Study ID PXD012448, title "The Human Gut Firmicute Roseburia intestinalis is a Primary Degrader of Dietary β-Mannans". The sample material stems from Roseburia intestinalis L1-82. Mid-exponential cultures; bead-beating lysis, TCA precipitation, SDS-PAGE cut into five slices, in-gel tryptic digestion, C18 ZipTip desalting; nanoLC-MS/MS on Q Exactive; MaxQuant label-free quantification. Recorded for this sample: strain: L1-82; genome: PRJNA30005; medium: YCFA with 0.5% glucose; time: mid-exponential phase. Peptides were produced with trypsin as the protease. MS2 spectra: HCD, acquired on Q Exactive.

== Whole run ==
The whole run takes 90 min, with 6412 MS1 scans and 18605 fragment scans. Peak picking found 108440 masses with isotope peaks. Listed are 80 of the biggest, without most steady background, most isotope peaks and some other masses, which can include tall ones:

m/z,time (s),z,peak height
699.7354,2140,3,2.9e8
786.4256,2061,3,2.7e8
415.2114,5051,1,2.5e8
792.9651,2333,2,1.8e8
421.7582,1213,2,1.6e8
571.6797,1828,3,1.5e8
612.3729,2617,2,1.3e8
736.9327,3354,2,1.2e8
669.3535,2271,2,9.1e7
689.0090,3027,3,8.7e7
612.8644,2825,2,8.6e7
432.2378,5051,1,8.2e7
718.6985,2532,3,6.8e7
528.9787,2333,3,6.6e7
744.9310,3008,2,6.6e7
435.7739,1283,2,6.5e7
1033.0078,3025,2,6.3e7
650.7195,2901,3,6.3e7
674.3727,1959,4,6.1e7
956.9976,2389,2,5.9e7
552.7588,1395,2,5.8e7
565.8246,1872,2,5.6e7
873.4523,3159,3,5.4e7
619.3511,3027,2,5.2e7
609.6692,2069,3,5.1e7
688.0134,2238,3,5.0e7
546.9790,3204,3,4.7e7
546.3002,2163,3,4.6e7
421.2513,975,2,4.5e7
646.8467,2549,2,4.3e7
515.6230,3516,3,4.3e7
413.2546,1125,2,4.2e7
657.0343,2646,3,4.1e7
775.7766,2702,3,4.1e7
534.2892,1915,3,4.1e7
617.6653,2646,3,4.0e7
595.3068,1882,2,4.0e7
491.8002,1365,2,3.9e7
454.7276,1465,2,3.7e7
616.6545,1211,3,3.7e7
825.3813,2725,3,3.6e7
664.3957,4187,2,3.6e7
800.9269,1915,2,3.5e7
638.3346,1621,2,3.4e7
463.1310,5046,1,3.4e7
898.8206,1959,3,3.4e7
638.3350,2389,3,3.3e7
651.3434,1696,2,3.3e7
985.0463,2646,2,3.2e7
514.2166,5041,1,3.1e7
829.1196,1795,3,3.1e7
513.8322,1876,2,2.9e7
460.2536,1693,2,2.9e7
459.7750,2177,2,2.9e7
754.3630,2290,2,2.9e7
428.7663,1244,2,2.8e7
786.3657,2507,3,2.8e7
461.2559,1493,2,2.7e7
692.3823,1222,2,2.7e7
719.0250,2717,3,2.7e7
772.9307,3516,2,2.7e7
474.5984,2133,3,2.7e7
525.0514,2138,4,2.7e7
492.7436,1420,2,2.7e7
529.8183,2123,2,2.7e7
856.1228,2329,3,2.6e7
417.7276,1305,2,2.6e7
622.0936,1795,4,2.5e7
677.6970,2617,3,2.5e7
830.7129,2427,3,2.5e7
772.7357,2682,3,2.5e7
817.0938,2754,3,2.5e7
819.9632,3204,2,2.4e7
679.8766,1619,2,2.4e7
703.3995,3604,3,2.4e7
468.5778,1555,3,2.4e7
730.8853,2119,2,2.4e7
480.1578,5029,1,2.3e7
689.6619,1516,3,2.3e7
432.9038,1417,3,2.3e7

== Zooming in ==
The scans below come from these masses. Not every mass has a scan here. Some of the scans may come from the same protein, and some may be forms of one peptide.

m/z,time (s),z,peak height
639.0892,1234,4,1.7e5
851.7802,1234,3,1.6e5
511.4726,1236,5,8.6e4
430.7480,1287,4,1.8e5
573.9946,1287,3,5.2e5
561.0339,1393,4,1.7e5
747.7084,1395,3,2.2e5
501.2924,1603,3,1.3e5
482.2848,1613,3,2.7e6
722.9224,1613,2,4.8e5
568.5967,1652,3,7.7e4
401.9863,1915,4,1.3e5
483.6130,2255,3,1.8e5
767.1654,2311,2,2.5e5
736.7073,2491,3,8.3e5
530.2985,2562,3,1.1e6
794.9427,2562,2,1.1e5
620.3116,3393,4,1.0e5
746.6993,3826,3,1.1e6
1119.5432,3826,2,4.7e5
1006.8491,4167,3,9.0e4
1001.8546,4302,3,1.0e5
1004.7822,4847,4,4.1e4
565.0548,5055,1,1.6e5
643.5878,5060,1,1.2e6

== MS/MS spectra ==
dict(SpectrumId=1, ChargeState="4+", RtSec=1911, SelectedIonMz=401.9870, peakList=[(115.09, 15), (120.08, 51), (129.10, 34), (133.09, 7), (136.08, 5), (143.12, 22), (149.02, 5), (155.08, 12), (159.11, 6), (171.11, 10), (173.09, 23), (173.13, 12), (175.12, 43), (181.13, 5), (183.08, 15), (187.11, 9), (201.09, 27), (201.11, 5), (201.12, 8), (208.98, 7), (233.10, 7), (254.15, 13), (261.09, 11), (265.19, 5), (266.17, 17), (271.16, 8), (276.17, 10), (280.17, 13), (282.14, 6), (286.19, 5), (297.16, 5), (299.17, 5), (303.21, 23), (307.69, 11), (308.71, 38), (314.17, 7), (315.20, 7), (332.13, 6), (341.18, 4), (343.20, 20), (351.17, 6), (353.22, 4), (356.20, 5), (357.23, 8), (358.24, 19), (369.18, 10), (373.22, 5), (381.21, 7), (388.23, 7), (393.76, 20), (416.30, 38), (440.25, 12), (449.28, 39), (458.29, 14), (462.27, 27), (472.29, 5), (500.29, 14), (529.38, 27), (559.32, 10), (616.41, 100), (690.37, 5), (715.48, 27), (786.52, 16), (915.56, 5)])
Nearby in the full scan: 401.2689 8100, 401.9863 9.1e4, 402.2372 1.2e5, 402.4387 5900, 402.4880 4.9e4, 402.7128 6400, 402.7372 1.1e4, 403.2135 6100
Peak labels:
175.12  y1 +R
303.21  y2 +K
416.30  y3 +I
529.38  y4 +L
265.19  y4++
616.41  y5 +S
308.71  y5++
715.48  y6 +V
358.24  y6++
786.52  y7 +A
393.76  y7++
915.56  y8 +E
458.29  y8++
276.17  b2 +FK
462.27  b4 +VS
559.32  b5 +P
280.17  b5++
690.37  b6 +M
286.19  y2-NH3
449.28  y8-H2O++
357.23  b3-H2O
271.16  b5-H2O++
143.12  int. AV-CO
159.11  int. VS-CO
171.11  int. AV
173.09  int. EA-CO
173.13  int. SL-CO
183.08  int. EA-H2O
187.11  int. VS
201.09  int. EA
201.12  int. SL
233.10  int. ME-CO
261.09  int. ME
315.20  int. KVS
332.13  int. MEA
120.08  F immonium
Call: FKVSPMEAVSLIKR
Estimated confidence: firm

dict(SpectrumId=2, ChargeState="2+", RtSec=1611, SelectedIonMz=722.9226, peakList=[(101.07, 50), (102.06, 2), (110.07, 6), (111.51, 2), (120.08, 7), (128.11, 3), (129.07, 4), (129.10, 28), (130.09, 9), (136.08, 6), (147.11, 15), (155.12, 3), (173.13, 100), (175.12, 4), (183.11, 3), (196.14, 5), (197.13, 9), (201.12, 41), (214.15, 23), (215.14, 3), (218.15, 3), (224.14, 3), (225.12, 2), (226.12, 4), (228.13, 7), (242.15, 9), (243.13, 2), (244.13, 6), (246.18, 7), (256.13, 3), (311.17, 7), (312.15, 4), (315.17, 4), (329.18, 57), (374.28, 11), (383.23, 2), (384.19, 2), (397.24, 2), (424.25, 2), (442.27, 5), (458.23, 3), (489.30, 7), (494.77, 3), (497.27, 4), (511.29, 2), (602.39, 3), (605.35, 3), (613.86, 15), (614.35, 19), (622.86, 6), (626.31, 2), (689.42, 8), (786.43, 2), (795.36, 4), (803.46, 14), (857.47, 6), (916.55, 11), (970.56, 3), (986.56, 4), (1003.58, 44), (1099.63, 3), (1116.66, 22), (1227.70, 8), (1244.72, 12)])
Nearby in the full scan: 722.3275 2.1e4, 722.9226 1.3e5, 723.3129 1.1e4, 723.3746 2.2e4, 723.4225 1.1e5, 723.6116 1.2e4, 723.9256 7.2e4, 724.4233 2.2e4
Peak labels:
147.11  y1 +K
246.18  y2 +V
374.28  y3 +K
489.30  y4 +D
602.39  y5 +I
689.42  y6 +S
803.46  y7 +N
916.55  y8 +L
1003.58  y9 +S
1116.66  y10 +I
1244.72  y11 +Q
622.86  y11++
201.12  b2 +TV
329.18  b3 +Q
442.27  b4 +I
129.10  y1-H2O
130.09  y1-NH3
786.43  y7-NH3
986.56  y9-NH3
1099.63  y10-NH3
1227.70  y11-NH3
613.86  y11-H2O++
614.35  y11-NH3++
183.11  b2-H2O
311.17  b3-H2O
312.15  b3-NH3
424.25  b4-H2O
511.29  b5-H2O
173.13  a2
214.15  int. QI-CO
228.13  int. VQ
242.15  int. QI
244.13  int. DK
315.17  int. SLN
101.07  Q immonium
Call: TVQISLNSIDKVK
Estimated confidence: firm

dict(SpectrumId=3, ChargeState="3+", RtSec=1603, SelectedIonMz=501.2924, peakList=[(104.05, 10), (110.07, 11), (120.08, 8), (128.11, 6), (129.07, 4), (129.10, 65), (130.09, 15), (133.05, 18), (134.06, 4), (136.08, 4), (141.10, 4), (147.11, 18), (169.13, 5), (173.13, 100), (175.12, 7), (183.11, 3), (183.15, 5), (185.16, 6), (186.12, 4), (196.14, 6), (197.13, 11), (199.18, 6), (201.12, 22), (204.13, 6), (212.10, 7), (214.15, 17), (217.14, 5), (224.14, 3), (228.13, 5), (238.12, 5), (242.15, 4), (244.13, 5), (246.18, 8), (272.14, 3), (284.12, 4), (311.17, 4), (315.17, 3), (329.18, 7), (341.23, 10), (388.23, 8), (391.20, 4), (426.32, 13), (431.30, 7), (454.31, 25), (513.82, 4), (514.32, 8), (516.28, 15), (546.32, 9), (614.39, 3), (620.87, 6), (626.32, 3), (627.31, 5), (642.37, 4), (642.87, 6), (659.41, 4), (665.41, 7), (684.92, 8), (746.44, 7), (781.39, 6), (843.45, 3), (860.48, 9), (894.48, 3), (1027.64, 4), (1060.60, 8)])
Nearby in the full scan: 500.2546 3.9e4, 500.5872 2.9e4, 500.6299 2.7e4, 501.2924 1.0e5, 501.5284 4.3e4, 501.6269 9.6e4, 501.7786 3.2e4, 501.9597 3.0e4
Relative to scan 2, the neutral mass is about 57.02 Da heavier. The peaks in common include scan 2's b2, b3, y1 and y2. Moved by the same mass: scan 2's y3 to 431.30, y4 to 546.32, y5 to 659.41, y6 to 746.44, y7 to 860.48.
Peak labels:
147.11  y1 +K
246.18  y2 +V
431.30  y3 +K[+57.0215]
546.32  y4 +D
659.41  y5 +I
746.44  y6 +S
860.48  y7 +N
1060.60  y9 +SL
201.12  b2 +TV
329.18  b3 +Q
843.45  b8
129.10  y1-H2O
130.09  y1-NH3
642.37  y11-H2O++
642.87  y11-NH3++
183.11  b2-H2O
311.17  b3-H2O
173.13  a2
315.17  int. SLN
Call: TVQISLNSIDK[+57.0215]VK
Estimated confidence: fair

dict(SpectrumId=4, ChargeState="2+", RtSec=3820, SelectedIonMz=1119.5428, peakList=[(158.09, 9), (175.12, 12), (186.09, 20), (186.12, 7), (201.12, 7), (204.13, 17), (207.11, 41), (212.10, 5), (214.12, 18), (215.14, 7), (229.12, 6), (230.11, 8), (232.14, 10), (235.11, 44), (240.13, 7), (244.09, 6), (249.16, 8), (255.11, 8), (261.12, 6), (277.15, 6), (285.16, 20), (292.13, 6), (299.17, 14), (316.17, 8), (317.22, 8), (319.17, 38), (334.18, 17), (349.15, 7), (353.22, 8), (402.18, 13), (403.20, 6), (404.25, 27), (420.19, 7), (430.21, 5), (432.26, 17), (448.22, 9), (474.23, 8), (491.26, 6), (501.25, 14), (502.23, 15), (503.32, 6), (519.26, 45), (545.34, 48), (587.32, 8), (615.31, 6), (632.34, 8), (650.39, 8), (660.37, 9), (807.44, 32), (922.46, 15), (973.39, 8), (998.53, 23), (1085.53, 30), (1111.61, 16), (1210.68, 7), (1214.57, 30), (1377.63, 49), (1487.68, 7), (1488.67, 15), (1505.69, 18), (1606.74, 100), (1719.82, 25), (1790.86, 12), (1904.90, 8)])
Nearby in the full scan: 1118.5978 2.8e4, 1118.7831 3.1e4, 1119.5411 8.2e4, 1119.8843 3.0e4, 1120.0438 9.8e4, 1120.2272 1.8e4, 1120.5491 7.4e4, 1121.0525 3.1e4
Peak labels:
175.12  y1 +R
232.14  y2 +G
319.17  y3 +S
432.26  y4 +I
545.34  y5 +L
660.37  y6 +D
807.44  y7 +F
922.46  y8 +D
1085.53  y9 +Y
1214.57  y10 +E
1377.63  y11 +Y
1505.69  y12 +Q
1606.74  y13 +T
1719.82  y14 +I
1790.86  y15 +A
1904.90  y16 +N
235.11  b2 +SF
334.18  b3 +V
448.22  b4 +N
519.26  b5 +A
632.34  b6 +I
158.09  y1-NH3
1487.68  y12-H2O
1488.67  y12-NH3
316.17  b3-H2O
430.21  b4-H2O
501.25  b5-H2O
502.23  b5-NH3
615.31  b6-NH3
207.11  a2
491.26  a5
186.09  int. NA
186.12  int. VN-CO
201.12  int. IS
212.10  int. TQ-H2O
214.12  int. VN
215.14  int. IT
229.12  int. DL
230.11  int. TQ
285.16  int. VNA
292.13  int. QY
299.17  int. NAI
Call: SFVNAITQYEYDFDLISGR
Estimated confidence: firm

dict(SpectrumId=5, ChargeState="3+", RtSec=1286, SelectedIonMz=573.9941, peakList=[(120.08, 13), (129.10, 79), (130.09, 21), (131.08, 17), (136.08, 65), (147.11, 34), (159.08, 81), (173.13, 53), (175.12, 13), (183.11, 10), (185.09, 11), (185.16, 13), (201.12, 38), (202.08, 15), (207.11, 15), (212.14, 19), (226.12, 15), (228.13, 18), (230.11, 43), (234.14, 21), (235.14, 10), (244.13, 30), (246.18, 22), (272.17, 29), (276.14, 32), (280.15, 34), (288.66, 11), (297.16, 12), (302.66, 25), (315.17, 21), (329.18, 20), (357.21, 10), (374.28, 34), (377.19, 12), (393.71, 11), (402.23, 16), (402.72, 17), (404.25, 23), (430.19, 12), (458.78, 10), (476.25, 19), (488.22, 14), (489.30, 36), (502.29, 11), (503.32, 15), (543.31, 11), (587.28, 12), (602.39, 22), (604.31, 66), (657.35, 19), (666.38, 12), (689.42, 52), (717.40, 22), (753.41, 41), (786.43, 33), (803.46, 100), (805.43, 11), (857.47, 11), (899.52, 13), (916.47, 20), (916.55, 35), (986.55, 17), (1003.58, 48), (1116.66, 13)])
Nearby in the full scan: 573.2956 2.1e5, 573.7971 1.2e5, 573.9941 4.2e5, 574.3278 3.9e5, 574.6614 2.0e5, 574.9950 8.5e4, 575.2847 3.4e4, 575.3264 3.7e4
Relative to scan 2, this peptide measures about 275.13 Da heavier. Recurring here: scan 2's y3, y4, y5, y6, y7, y8, y9 and y10. Shifted by that mass: that scan's b2 to 476.25 (b4 here), b3 to 604.31 (b5 here), b4 to 717.40 (b6 here).
Peak labels:
147.11  y1 +K
246.18  y2 +V
374.28  y3 +K
489.30  y4 +D
602.39  y5 +I
689.42  y6 +S
803.46  y7 +N
402.23  y7++
916.55  y8 +L
458.78  y8++
1003.58  y9 +S
502.29  y9++
1116.66  y10 +I
276.14  b2 +M[+15.9949]K
377.19  b3 +T
476.25  b4 +V
604.31  b5 +Q
302.66  b5++
717.40  b6 +I
402.72  b7++ +S
129.10  y1-H2O
130.09  y1-NH3
899.52  y8-NH3
986.55  y9-NH3
212.14  b2-CH4SO
587.28  b5-NH3
393.71  b7-H2O++
173.13  int. TV-CO
183.11  int. TV-H2O
201.12  int. TV
202.08  int. NS
228.13  int. VQ
244.13  int. DK
297.16  int. SLN-H2O
315.17  int. SLN
329.18  int. TVQ
357.21  int. IDK
430.19  int. NSID
Call: M[+15.9949]KTVQISLNSIDKVK
Estimated confidence: firm

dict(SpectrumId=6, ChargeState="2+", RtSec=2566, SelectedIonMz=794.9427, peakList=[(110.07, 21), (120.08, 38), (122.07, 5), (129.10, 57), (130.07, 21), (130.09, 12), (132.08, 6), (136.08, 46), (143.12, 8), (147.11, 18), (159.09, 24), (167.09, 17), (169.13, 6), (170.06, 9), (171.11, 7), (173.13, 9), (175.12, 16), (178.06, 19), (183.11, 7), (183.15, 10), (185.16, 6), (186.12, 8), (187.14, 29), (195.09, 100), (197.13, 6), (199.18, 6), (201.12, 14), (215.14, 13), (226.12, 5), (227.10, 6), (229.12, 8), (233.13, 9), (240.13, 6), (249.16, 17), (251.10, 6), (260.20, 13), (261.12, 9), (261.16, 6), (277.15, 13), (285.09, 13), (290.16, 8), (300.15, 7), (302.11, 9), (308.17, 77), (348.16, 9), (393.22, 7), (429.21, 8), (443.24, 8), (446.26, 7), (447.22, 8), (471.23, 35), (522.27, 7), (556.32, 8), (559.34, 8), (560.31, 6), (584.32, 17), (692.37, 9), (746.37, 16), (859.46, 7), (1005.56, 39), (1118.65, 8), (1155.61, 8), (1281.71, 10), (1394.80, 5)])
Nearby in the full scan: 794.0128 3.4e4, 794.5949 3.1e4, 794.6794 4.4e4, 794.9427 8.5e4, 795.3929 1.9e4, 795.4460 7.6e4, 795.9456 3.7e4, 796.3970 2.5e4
Peak labels:
147.11  y1 +K
260.20  y2 +I
446.26  y4 +AD
559.34  y5 +L
1005.56  y9
1118.65  y10 +I
1281.71  y11 +Y
1394.80  y12 +L
195.09  b2 +GH
308.17  b3 +L
471.23  b4 +Y
584.32  b5 +I
129.10  y1-H2O
130.09  y1-NH3
290.16  b3-H2O
167.09  a2
443.24  a4
556.32  a5
201.12  int. DI-CO
229.12  int. DI
233.13  int. PY-CO
249.16  int. LY-CO
251.10  int. YS
261.12  int. PY
277.15  int. LY
300.15  int. LAD
348.16  int. PYS
447.22  int. PYSV
560.31  int. PYSVL
110.07  H immonium
136.08  Y immonium
Call: GHLYIPYSVLADIK
Estimated confidence: firm

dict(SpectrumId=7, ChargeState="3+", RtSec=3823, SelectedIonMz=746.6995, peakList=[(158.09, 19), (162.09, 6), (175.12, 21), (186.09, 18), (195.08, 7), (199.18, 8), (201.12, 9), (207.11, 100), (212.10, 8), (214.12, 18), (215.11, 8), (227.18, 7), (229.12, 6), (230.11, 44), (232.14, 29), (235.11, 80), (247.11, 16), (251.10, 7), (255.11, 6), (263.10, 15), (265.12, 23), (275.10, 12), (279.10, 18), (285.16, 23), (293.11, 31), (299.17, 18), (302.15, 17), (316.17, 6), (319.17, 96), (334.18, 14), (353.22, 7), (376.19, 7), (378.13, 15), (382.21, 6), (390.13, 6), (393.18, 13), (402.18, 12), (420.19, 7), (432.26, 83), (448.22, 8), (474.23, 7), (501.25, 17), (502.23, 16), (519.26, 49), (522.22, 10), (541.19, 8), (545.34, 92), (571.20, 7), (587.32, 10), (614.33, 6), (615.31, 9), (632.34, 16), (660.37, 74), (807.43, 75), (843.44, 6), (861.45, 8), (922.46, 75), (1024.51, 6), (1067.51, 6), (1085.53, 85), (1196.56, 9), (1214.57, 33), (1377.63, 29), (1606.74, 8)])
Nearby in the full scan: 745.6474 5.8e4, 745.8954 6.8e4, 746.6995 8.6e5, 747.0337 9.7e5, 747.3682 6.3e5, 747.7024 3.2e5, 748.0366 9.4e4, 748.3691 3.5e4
Same neutral mass as scan 4, at another charge and at about the same time. The peaks in common include that scan's y5, y6, y7, y8, y9, y10, y11 and y13.
Peak labels:
175.12  y1 +R
232.14  y2 +G
319.17  y3 +S
432.26  y4 +I
545.34  y5 +L
660.37  y6 +D
807.43  y7 +F
922.46  y8 +D
1085.53  y9 +Y
1214.57  y10 +E
1377.63  y11 +Y
1606.74  y13 +TQ
235.11  b2 +SF
334.18  b3 +V
448.22  b4 +N
519.26  b5 +A
632.34  b6 +I
861.45  b8 +TQ
1024.51  b9 +Y
158.09  y1-NH3
215.11  y2-NH3
302.15  y3-NH3
1067.51  y9-H2O
1196.56  y10-H2O
316.17  b3-H2O
501.25  b5-H2O
502.23  b5-NH3
614.33  b6-H2O
615.31  b6-NH3
843.44  b8-H2O
207.11  a2
186.09  int. NA
199.18  int. LI-CO
201.12  int. IS
212.10  int. TQ-H2O
214.12  int. VN
227.18  int. LI
229.12  int. DL
230.11  int. TQ
251.10  int. YD-CO
263.10  int. DF
265.12  int. YE-CO
275.10  int. YE-H2O
279.10  int. YD
285.16  int. VNA
293.11  int. YE
299.17  int. NAI
376.19  int. FDL
378.13  int. DFD
393.18  int. TQY
522.22  int. TQYE
541.19  int. YDFD
571.20  int. YEYD
Call: SFVNAITQYEYDFDLISGR
Estimated confidence: firm

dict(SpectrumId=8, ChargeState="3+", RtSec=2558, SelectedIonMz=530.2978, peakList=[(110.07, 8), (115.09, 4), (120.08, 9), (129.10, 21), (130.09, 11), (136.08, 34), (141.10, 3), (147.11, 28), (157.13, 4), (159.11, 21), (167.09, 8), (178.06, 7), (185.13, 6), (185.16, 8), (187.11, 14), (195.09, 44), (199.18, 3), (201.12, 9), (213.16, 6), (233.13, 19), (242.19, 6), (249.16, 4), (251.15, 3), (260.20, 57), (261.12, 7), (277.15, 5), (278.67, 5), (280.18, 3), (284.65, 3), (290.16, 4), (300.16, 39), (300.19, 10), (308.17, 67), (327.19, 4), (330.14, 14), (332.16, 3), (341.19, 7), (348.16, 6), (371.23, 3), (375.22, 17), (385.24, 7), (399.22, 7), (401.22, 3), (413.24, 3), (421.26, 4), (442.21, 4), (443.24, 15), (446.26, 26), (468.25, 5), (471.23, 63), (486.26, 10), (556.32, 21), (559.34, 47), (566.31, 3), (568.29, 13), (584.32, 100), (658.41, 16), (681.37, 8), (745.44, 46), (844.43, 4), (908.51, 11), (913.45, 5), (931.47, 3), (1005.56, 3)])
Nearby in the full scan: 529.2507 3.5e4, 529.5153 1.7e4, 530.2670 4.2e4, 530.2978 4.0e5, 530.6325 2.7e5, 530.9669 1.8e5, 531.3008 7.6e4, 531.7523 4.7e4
The same neutral mass as scan 6, in a different charge state and at about the same time. Shared peaks include that scan's b3, b4, b5, y1, y2, y4, y5 and y9.
Peak labels:
147.11  y1 +K
260.20  y2 +I
375.22  y3 +D
446.26  y4 +A
559.34  y5 +L
280.18  y5++
658.41  y6 +V
745.44  y7 +S
908.51  y8 +Y
1005.56  y9 +P
195.09  b2 +GH
308.17  b3 +L
471.23  b4 +Y
584.32  b5 +I
681.37  b6 +P
341.19  b6++
844.43  b7 +Y
931.47  b8 +S
129.10  y1-H2O
130.09  y1-NH3
242.19  y2-H2O
290.16  b3-H2O
566.31  b5-H2O
913.45  b8-H2O
167.09  a2
443.24  a4
556.32  a5
157.13  int. LA-CO
159.11  int. SV-CO
185.13  int. LA
185.16  int. VL-CO
187.11  int. SV
213.16  int. VL
233.13  int. PY-CO
249.16  int. LY-CO
251.15  int. HL
261.12  int. PY
277.15  int. LY
300.16  int. LAD
300.19  int. SVL
330.14  int. PYS-H2O
348.16  int. PYS
371.23  int. SVLA
399.22  int. VLAD
413.24  int. LADI
110.07  H immonium
136.08  Y immonium
Call: GHLYIPYSVLADIK
Estimated confidence: firm

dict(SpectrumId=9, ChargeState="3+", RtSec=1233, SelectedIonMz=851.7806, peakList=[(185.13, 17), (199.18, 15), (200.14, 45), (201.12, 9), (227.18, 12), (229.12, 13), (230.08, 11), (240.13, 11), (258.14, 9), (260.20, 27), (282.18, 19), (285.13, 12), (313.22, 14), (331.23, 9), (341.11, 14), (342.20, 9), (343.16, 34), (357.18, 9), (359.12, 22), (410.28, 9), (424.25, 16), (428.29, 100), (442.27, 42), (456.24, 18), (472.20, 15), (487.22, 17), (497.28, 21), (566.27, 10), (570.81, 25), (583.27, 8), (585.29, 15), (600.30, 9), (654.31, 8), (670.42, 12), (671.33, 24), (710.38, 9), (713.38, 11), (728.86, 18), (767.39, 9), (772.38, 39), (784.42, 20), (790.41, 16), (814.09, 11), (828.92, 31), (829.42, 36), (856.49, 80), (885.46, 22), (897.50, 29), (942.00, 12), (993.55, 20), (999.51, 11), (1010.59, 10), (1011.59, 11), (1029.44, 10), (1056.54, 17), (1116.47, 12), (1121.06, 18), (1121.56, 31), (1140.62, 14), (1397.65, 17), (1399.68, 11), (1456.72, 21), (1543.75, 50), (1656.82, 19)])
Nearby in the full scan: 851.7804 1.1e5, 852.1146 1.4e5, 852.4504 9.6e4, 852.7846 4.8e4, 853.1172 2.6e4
Peak labels:
260.20  y2 +IK
331.23  y3 +A
428.29  y4 +P
670.42  y6 +NK
856.49  y8 +GE
993.55  y9 +H
497.28  y9++
1140.62  y10 +F
570.81  y10++
1456.72  y14
728.86  y14++
1543.75  y15 +S
772.38  y15++
1656.82  y16 +I
828.92  y16++
885.46  y17++ +L
942.00  y18++ +L
999.51  y19++ +D
1056.54  y20++ +N
1121.06  y21++ +E
790.41  y22+++ +K
814.09  y23+++ +A
185.13  b2 +IA
313.22  b3 +K
442.27  b4 +E
671.33  b6 +ND
784.42  b7 +L
897.50  b8 +L
1010.59  b9 +I
410.28  y4-H2O
424.25  b4-H2O
654.31  b6-NH3
767.39  b7-NH3
199.18  int. LL-CO
200.14  int. AK
201.12  int. IS
227.18  int. LL
229.12  int. DL
230.08  int. ND
240.13  int. KE-H2O
258.14  int. KE
282.18  int. PAI
285.13  int. FH
341.11  int. END-H2O
342.20  int. DLL
343.16  int. NDL
359.12  int. END
456.24  int. NDLL
472.20  int. ENDL
487.22  int. KEND
829.42  y16++ iso1
1011.59  b9 iso1
1121.56  y21++ iso1
Call: IAKENDLLISGGSDFHGENKPAIK
Estimated confidence: firm

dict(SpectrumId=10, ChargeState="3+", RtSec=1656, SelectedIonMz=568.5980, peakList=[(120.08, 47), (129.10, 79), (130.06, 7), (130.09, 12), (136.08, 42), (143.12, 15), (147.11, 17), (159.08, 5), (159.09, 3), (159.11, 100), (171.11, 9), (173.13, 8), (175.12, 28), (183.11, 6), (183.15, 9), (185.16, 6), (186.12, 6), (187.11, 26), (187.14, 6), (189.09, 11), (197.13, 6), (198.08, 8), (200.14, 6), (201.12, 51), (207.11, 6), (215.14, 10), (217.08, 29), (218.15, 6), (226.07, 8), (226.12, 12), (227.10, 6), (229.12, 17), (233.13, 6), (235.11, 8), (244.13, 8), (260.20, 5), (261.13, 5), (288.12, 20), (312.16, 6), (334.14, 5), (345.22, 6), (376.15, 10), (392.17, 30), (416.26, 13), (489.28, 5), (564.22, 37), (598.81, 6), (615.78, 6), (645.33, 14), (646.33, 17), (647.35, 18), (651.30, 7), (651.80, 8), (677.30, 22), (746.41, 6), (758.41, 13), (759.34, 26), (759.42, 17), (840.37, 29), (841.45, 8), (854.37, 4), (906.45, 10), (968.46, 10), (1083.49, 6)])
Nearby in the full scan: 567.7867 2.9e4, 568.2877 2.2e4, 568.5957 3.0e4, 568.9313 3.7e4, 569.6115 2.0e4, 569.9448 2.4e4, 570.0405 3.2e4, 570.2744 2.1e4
Peak labels:
175.12  y1 +R
392.17  y3 +GC[+57.0215]
564.22  y5 +GD
677.30  y6 +I
840.37  y7 +Y
968.46  y8 +K
1083.49  y9 +D
615.78  y10++ +F
651.30  y11++ +A
759.34  y13++ +SE
187.11  b2 +SV
159.11  a2
143.12  int. IG-CO
171.11  int. IG
189.09  int. SE-CO
217.08  int. SE
244.13  int. DK
288.12  int. SEA
334.14  int. AFD
120.08  F immonium
136.08  Y immonium
651.80  y11++ iso1
Call: SVSEAFDKYIGDGC[+57.0215]R
Estimated confidence: firm

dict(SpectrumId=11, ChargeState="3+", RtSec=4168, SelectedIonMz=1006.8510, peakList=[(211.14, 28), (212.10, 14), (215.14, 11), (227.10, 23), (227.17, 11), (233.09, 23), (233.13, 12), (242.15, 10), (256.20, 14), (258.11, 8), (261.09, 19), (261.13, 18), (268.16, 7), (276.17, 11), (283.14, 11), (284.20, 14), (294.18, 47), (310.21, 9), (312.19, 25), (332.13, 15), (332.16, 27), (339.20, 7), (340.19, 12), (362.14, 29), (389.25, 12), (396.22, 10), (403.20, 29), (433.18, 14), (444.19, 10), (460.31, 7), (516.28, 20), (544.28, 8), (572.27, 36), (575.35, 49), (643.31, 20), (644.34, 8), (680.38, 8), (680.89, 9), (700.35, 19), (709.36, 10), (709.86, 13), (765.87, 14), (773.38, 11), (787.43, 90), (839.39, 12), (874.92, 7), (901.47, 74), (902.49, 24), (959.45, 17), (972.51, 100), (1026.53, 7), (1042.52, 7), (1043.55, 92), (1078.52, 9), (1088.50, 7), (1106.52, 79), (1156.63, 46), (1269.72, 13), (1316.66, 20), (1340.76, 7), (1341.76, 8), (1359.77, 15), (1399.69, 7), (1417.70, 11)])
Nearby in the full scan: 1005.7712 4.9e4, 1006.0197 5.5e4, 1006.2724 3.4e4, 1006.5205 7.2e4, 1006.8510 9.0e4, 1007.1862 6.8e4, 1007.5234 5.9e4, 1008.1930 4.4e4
Peak labels:
276.17  y2 +TR
389.25  y3 +I
575.35  y5 +SV
787.43  y7 +PD
901.47  y8 +N
972.51  y9 +A
1043.55  y10 +A
1156.63  y11 +L
1269.72  y12 +L
1340.76  y13 +A
261.13  b2 +M[+15.9949]I
332.16  b3 +A
403.20  b4 +A
516.28  b5 +L
644.34  b6 +Q
773.38  b7 +E
959.45  b9 +EG
1106.52  b10 +F
1316.66  b12 +PI
1417.70  b13 +T
1026.53  y10-NH3
268.16  b3-CH4SO
339.20  b4-CH4SO
1042.52  b10-CH4SO
1088.50  b10-H2O
1399.69  b13-H2O
233.13  a2
1078.52  a10
211.14  int. PI
212.10  int. NP
215.14  int. IT
227.17  int. LL
233.09  int. TM
242.15  int. LQ
258.11  int. QE
261.09  int. ME
283.14  int. ANP
294.18  int. PIT-H2O
312.19  int. PIT
332.13  int. MEA
362.14  int. TME
433.18  int. TMEA
572.27  int. PITME
643.31  int. PITMEA
1341.76  y13 iso1
Call: M[+15.9949]IAALQEEGFPITMEALLAANPDSVITR with an M+1 precursor
Estimated confidence: firm

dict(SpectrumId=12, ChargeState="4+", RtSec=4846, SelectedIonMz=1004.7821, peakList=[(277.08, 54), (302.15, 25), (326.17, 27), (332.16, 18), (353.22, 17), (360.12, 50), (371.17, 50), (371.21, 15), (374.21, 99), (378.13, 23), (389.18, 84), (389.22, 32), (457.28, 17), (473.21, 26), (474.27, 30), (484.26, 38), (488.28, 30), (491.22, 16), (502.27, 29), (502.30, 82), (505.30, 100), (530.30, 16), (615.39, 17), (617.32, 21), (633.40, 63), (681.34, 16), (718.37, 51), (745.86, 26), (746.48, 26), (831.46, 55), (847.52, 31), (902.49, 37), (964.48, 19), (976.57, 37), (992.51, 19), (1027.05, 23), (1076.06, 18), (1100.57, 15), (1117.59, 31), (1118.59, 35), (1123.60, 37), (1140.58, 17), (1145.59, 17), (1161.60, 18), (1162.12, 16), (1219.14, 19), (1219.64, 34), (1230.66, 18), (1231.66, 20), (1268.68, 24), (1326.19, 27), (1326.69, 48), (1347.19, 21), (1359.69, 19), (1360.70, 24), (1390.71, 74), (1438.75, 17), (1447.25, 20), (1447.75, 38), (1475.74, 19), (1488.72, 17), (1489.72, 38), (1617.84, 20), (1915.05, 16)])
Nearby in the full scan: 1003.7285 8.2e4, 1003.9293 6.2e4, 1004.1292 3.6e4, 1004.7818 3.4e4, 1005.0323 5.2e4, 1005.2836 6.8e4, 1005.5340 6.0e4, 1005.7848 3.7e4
Peak labels:
505.30  y4
633.40  y5 +K
746.48  y6 +L
847.52  y7 +T
976.57  y8 +E
1123.60  y9 +M[+15.9949]
332.16  b3 +SIM
389.18  b4 +G
502.27  b5 +I
964.48  b9
1617.84  b15
1915.05  b18 +LAI
1162.12  b22++
1219.14  b23++ +N
1268.68  b24++ +V
1326.19  b25++ +D
1390.71  b26++ +E
1447.25  b27++ +I
371.17  b4-H2O
484.26  b5-H2O
1117.59  b21-H2O++
1438.75  b27-NH3++
474.27  a5
277.08  int. M[+15.9949]E
302.15  int. IMG
326.17  int. PID
360.12  int. M[+15.9949]ET-H2O
374.21  int. PYL
378.13  int. M[+15.9949]ET
389.22  int. KPY
491.22  int. IM[+15.9949]ET
502.30  int. LKPY
1219.64  b23++ iso1
1326.69  b25++ iso1
1447.75  b27++ iso1
Call: SIMGIFSLDLSKPIDLAIHAEANVDEIM[+15.9949]ETLKPYLI
Estimated confidence: good

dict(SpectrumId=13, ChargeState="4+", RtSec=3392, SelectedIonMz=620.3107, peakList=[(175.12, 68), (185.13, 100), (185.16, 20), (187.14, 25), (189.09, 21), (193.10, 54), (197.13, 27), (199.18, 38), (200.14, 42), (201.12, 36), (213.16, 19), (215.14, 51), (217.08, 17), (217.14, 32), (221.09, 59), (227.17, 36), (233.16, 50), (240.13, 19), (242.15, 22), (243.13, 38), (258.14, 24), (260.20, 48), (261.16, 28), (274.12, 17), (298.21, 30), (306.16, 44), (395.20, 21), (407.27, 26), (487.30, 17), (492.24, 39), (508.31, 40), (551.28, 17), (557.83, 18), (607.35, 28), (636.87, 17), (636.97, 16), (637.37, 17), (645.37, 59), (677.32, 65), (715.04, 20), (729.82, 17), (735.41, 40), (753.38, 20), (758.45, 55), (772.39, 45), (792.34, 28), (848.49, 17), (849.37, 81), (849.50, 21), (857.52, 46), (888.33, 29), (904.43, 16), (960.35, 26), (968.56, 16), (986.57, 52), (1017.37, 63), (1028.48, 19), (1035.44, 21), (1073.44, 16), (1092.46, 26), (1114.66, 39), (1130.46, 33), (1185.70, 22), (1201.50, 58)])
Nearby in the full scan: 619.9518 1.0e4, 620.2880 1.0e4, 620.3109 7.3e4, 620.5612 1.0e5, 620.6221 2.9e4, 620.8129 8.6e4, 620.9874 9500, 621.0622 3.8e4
Peak labels: none made
Call: unidentified

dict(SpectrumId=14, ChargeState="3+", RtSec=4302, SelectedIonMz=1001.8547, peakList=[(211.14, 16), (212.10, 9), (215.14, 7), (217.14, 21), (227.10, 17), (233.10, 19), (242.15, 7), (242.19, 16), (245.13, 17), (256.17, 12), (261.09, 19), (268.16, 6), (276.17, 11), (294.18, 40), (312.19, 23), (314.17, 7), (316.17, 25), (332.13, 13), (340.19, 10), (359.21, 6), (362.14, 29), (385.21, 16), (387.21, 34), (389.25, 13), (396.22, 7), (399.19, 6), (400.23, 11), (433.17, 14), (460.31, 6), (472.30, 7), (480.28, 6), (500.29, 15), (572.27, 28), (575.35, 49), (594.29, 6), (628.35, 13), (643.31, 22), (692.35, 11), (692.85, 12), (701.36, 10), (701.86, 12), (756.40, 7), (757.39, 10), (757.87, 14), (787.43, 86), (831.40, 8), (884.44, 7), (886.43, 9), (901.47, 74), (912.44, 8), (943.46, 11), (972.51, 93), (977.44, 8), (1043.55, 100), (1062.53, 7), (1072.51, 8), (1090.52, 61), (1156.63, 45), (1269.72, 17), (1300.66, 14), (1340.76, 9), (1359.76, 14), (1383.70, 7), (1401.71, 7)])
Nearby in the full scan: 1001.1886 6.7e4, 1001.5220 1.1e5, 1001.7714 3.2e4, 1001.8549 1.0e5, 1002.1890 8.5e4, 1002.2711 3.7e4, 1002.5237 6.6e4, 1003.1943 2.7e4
Peak labels:
276.17  y2 +TR
389.25  y3 +I
575.35  y5 +SV
787.43  y7 +PD
901.47  y8 +N
972.51  y9 +A
1043.55  y10 +A
1156.63  y11 +L
1269.72  y12 +L
1340.76  y13 +A
245.13  b2 +MI
316.17  b3 +A
387.21  b4 +A
500.29  b5 +L
628.35  b6 +Q
757.39  b7 +E
886.43  b8 +E
943.46  b9 +G
1090.52  b10 +F
1300.66  b12 +PI
1401.71  b13 +T
884.44  y8-NH3
1072.51  b10-H2O
1383.70  b13-H2O
217.14  a2
359.21  a4
472.30  a5
1062.53  a10
211.14  int. PI
212.10  int. NP
215.14  int. IT
233.10  int. TM
242.15  int. LQ
256.17  int. IAA
261.09  int. ME
294.18  int. PIT-H2O
312.19  int. PIT
314.17  int. EAL
332.13  int. MEA
362.14  int. TME
399.19  int. PDSV
433.17  int. TMEA
572.27  int. PITME
643.31  int. PITMEA
Call: MIAALQEEGFPITMEALLAANPDSVITR with an M+2 precursor
Estimated confidence: firm

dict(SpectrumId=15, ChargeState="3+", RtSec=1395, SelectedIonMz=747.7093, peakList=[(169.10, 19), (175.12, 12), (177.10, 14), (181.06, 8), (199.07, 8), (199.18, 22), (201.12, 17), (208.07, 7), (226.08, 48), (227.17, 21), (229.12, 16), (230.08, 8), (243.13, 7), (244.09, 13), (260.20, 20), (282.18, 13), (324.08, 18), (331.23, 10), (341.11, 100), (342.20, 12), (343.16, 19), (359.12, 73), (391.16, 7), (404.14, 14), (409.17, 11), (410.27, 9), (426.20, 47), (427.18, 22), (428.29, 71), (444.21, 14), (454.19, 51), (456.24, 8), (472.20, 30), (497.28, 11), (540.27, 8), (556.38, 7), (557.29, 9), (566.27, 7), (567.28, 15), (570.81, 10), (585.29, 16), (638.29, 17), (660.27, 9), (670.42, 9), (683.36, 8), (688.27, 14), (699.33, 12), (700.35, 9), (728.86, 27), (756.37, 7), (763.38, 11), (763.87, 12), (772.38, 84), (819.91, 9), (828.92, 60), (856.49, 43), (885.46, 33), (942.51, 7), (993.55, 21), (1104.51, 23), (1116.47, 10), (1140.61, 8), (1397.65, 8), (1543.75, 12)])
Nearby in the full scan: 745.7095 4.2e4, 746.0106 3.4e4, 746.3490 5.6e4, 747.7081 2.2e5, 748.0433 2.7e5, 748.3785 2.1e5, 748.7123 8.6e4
Compared with scan 9, this peptide measures about 312.21 Da lighter. Shared peaks include that scan's y9++, y10, y10++, y14++, y15, y15++, y16++ and y17++. Moved by the same mass: that scan's b6 to 359.12 (b3 here), b7 to 472.20 (b4 here), b8 to 585.29 (b5 here).
Peak labels:
260.20  y2 +IK
331.23  y3 +A
428.29  y4 +P
556.38  y5 +K
670.42  y6 +N
856.49  y8 +GE
993.55  y9 +H
497.28  y9++
1140.61  y10 +F
570.81  y10++
700.35  y13++ +GSD
728.86  y14++ +G
1543.75  y15 +S
772.38  y15++
828.92  y16++ +I
885.46  y17++ +L
244.09  b2 +EN
359.12  b3 +D
472.20  b4 +L
585.29  b5 +L
410.27  y4-H2O
763.38  y15-H2O++
763.87  y15-NH3++
819.91  y16-H2O++
226.08  b2-H2O
341.11  b3-H2O
454.19  b4-H2O
567.28  b5-H2O
444.21  a4
557.29  a5
169.10  int. PA
199.18  int. LL-CO
201.12  int. IS
227.17  int. LL
229.12  int. DL
230.08  int. ND
282.18  int. PAI
342.20  int. DLL
343.16  int. NDL
456.24  int. NDLL
Call: ENDLLISGGSDFHGENKPAIK
Estimated confidence: firm

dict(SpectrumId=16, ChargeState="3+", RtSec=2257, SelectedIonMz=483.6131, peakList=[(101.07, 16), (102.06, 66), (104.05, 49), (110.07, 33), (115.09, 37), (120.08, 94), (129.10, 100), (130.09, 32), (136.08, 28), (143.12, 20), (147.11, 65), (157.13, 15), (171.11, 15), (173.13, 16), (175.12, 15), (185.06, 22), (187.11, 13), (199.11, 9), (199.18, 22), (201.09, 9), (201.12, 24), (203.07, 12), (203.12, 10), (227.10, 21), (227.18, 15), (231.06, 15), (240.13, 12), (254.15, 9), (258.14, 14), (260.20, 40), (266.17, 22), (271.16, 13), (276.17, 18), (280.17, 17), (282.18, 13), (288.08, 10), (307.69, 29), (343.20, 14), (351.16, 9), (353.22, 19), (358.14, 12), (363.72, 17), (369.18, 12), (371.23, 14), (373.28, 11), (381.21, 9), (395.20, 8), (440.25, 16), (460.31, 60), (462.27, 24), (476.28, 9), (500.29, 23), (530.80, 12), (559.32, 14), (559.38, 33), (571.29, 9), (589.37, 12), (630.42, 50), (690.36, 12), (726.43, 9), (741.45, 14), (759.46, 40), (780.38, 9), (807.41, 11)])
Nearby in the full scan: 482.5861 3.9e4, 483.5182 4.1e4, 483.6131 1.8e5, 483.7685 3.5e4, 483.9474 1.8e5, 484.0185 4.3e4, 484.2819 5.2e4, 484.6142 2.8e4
Compared with scan 1, this peptide measures about 156.10 Da lighter. Recurring here: scan 1's b2, b4, b5, b5++ and b6. Moved by the same mass: scan 1's y2 to 147.11 (y1 here), y3 to 260.20 (y2 here), y4 to 373.28 (y3 here), y5 to 460.31 (y4 here), y6 to 559.38 (y5 here).
Peak labels:
147.11  y1 +K
260.20  y2 +I
373.28  y3 +L
460.31  y4 +S
559.38  y5 +V
630.42  y6 +A
759.46  y7 +E
276.17  b2 +FK
462.27  b4 +VS
559.32  b5 +P
280.17  b5++
690.36  b6 +M
129.10  y1-H2O
130.09  y1-NH3
741.45  y7-H2O
371.23  y7-H2O++
271.16  b5-H2O++
143.12  int. AV-CO
171.11  int. AV
173.13  int. SL-CO
187.11  int. VS
199.18  int. LI-CO
201.09  int. EA
201.12  int. SL
227.18  int. LI
240.13  int. AVS-H2O
258.14  int. AVS
358.14  int. PME
102.06  E immonium
104.05  M immonium
120.08  F immonium
Call: FKVSPMEAVSLIK
Estimated confidence: firm

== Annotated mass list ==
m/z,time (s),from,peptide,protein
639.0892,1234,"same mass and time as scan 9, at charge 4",IAKENDLLISGGSDFHGENKPAIK,yciV
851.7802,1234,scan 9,IAKENDLLISGGSDFHGENKPAIK,yciV
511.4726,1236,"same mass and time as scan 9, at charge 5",IAKENDLLISGGSDFHGENKPAIK,yciV
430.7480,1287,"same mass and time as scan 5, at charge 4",M[+15.9949]KTVQISLNSIDKVK,HPr domain-containing protein (C7GD46)
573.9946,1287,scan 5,M[+15.9949]KTVQISLNSIDKVK,HPr domain-containing protein (C7GD46)
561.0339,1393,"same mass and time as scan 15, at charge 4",ENDLLISGGSDFHGENKPAIK,yciV
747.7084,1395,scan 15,ENDLLISGGSDFHGENKPAIK,yciV
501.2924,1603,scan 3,TVQISLNSIDK[+57.0215]VK (uncertain),"HPr domain-containing protein (C7GD46), if the peptide is right"
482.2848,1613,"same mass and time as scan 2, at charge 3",TVQISLNSIDKVK,HPr domain-containing protein (C7GD46)
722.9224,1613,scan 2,TVQISLNSIDKVK,HPr domain-containing protein (C7GD46)
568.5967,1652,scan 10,SVSEAFDKYIGDGC[+57.0215]R,yciV
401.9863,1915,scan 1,FKVSPMEAVSLIKR,yciV
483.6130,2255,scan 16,FKVSPMEAVSLIK,yciV
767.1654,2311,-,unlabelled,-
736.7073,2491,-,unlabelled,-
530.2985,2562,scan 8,GHLYIPYSVLADIK,yciV
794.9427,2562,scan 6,GHLYIPYSVLADIK,yciV
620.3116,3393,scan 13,unlabelled,-
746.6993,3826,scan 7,SFVNAITQYEYDFDLISGR,HPr domain-containing protein (C7GD46)
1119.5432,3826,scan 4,SFVNAITQYEYDFDLISGR,HPr domain-containing protein (C7GD46)
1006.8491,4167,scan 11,M[+15.9949]IAALQEEGFPITMEALLAANPDSVITR with an M+1 precursor,yciV
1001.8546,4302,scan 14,MIAALQEEGFPITMEALLAANPDSVITR with an M+2 precursor,yciV
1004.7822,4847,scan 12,SIMGIFSLDLSKPIDLAIHAEANVDEIM[+15.9949]ETLKPYLI,HPr domain-containing protein (C7GD46)
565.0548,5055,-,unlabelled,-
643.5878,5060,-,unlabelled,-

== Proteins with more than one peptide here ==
- Scans 1, 6, 8, 9, 10, 11, 14, 15 and 16: 7 peptides of 5'-3' exoribonuclease (yciV, A0AAQ2UBK7). These scans cover residues 114-141, 156-170, 176-189, 242-265 and 271-284 of its 289 residues.
- Scans 2, 4, 5, 7 and 12: 4 peptides of HPr domain-containing protein (RIL182_03044, C7GD46). These scans cover residues 1-34 and 41-76 of its 76 residues. Scan 3 may belong here too.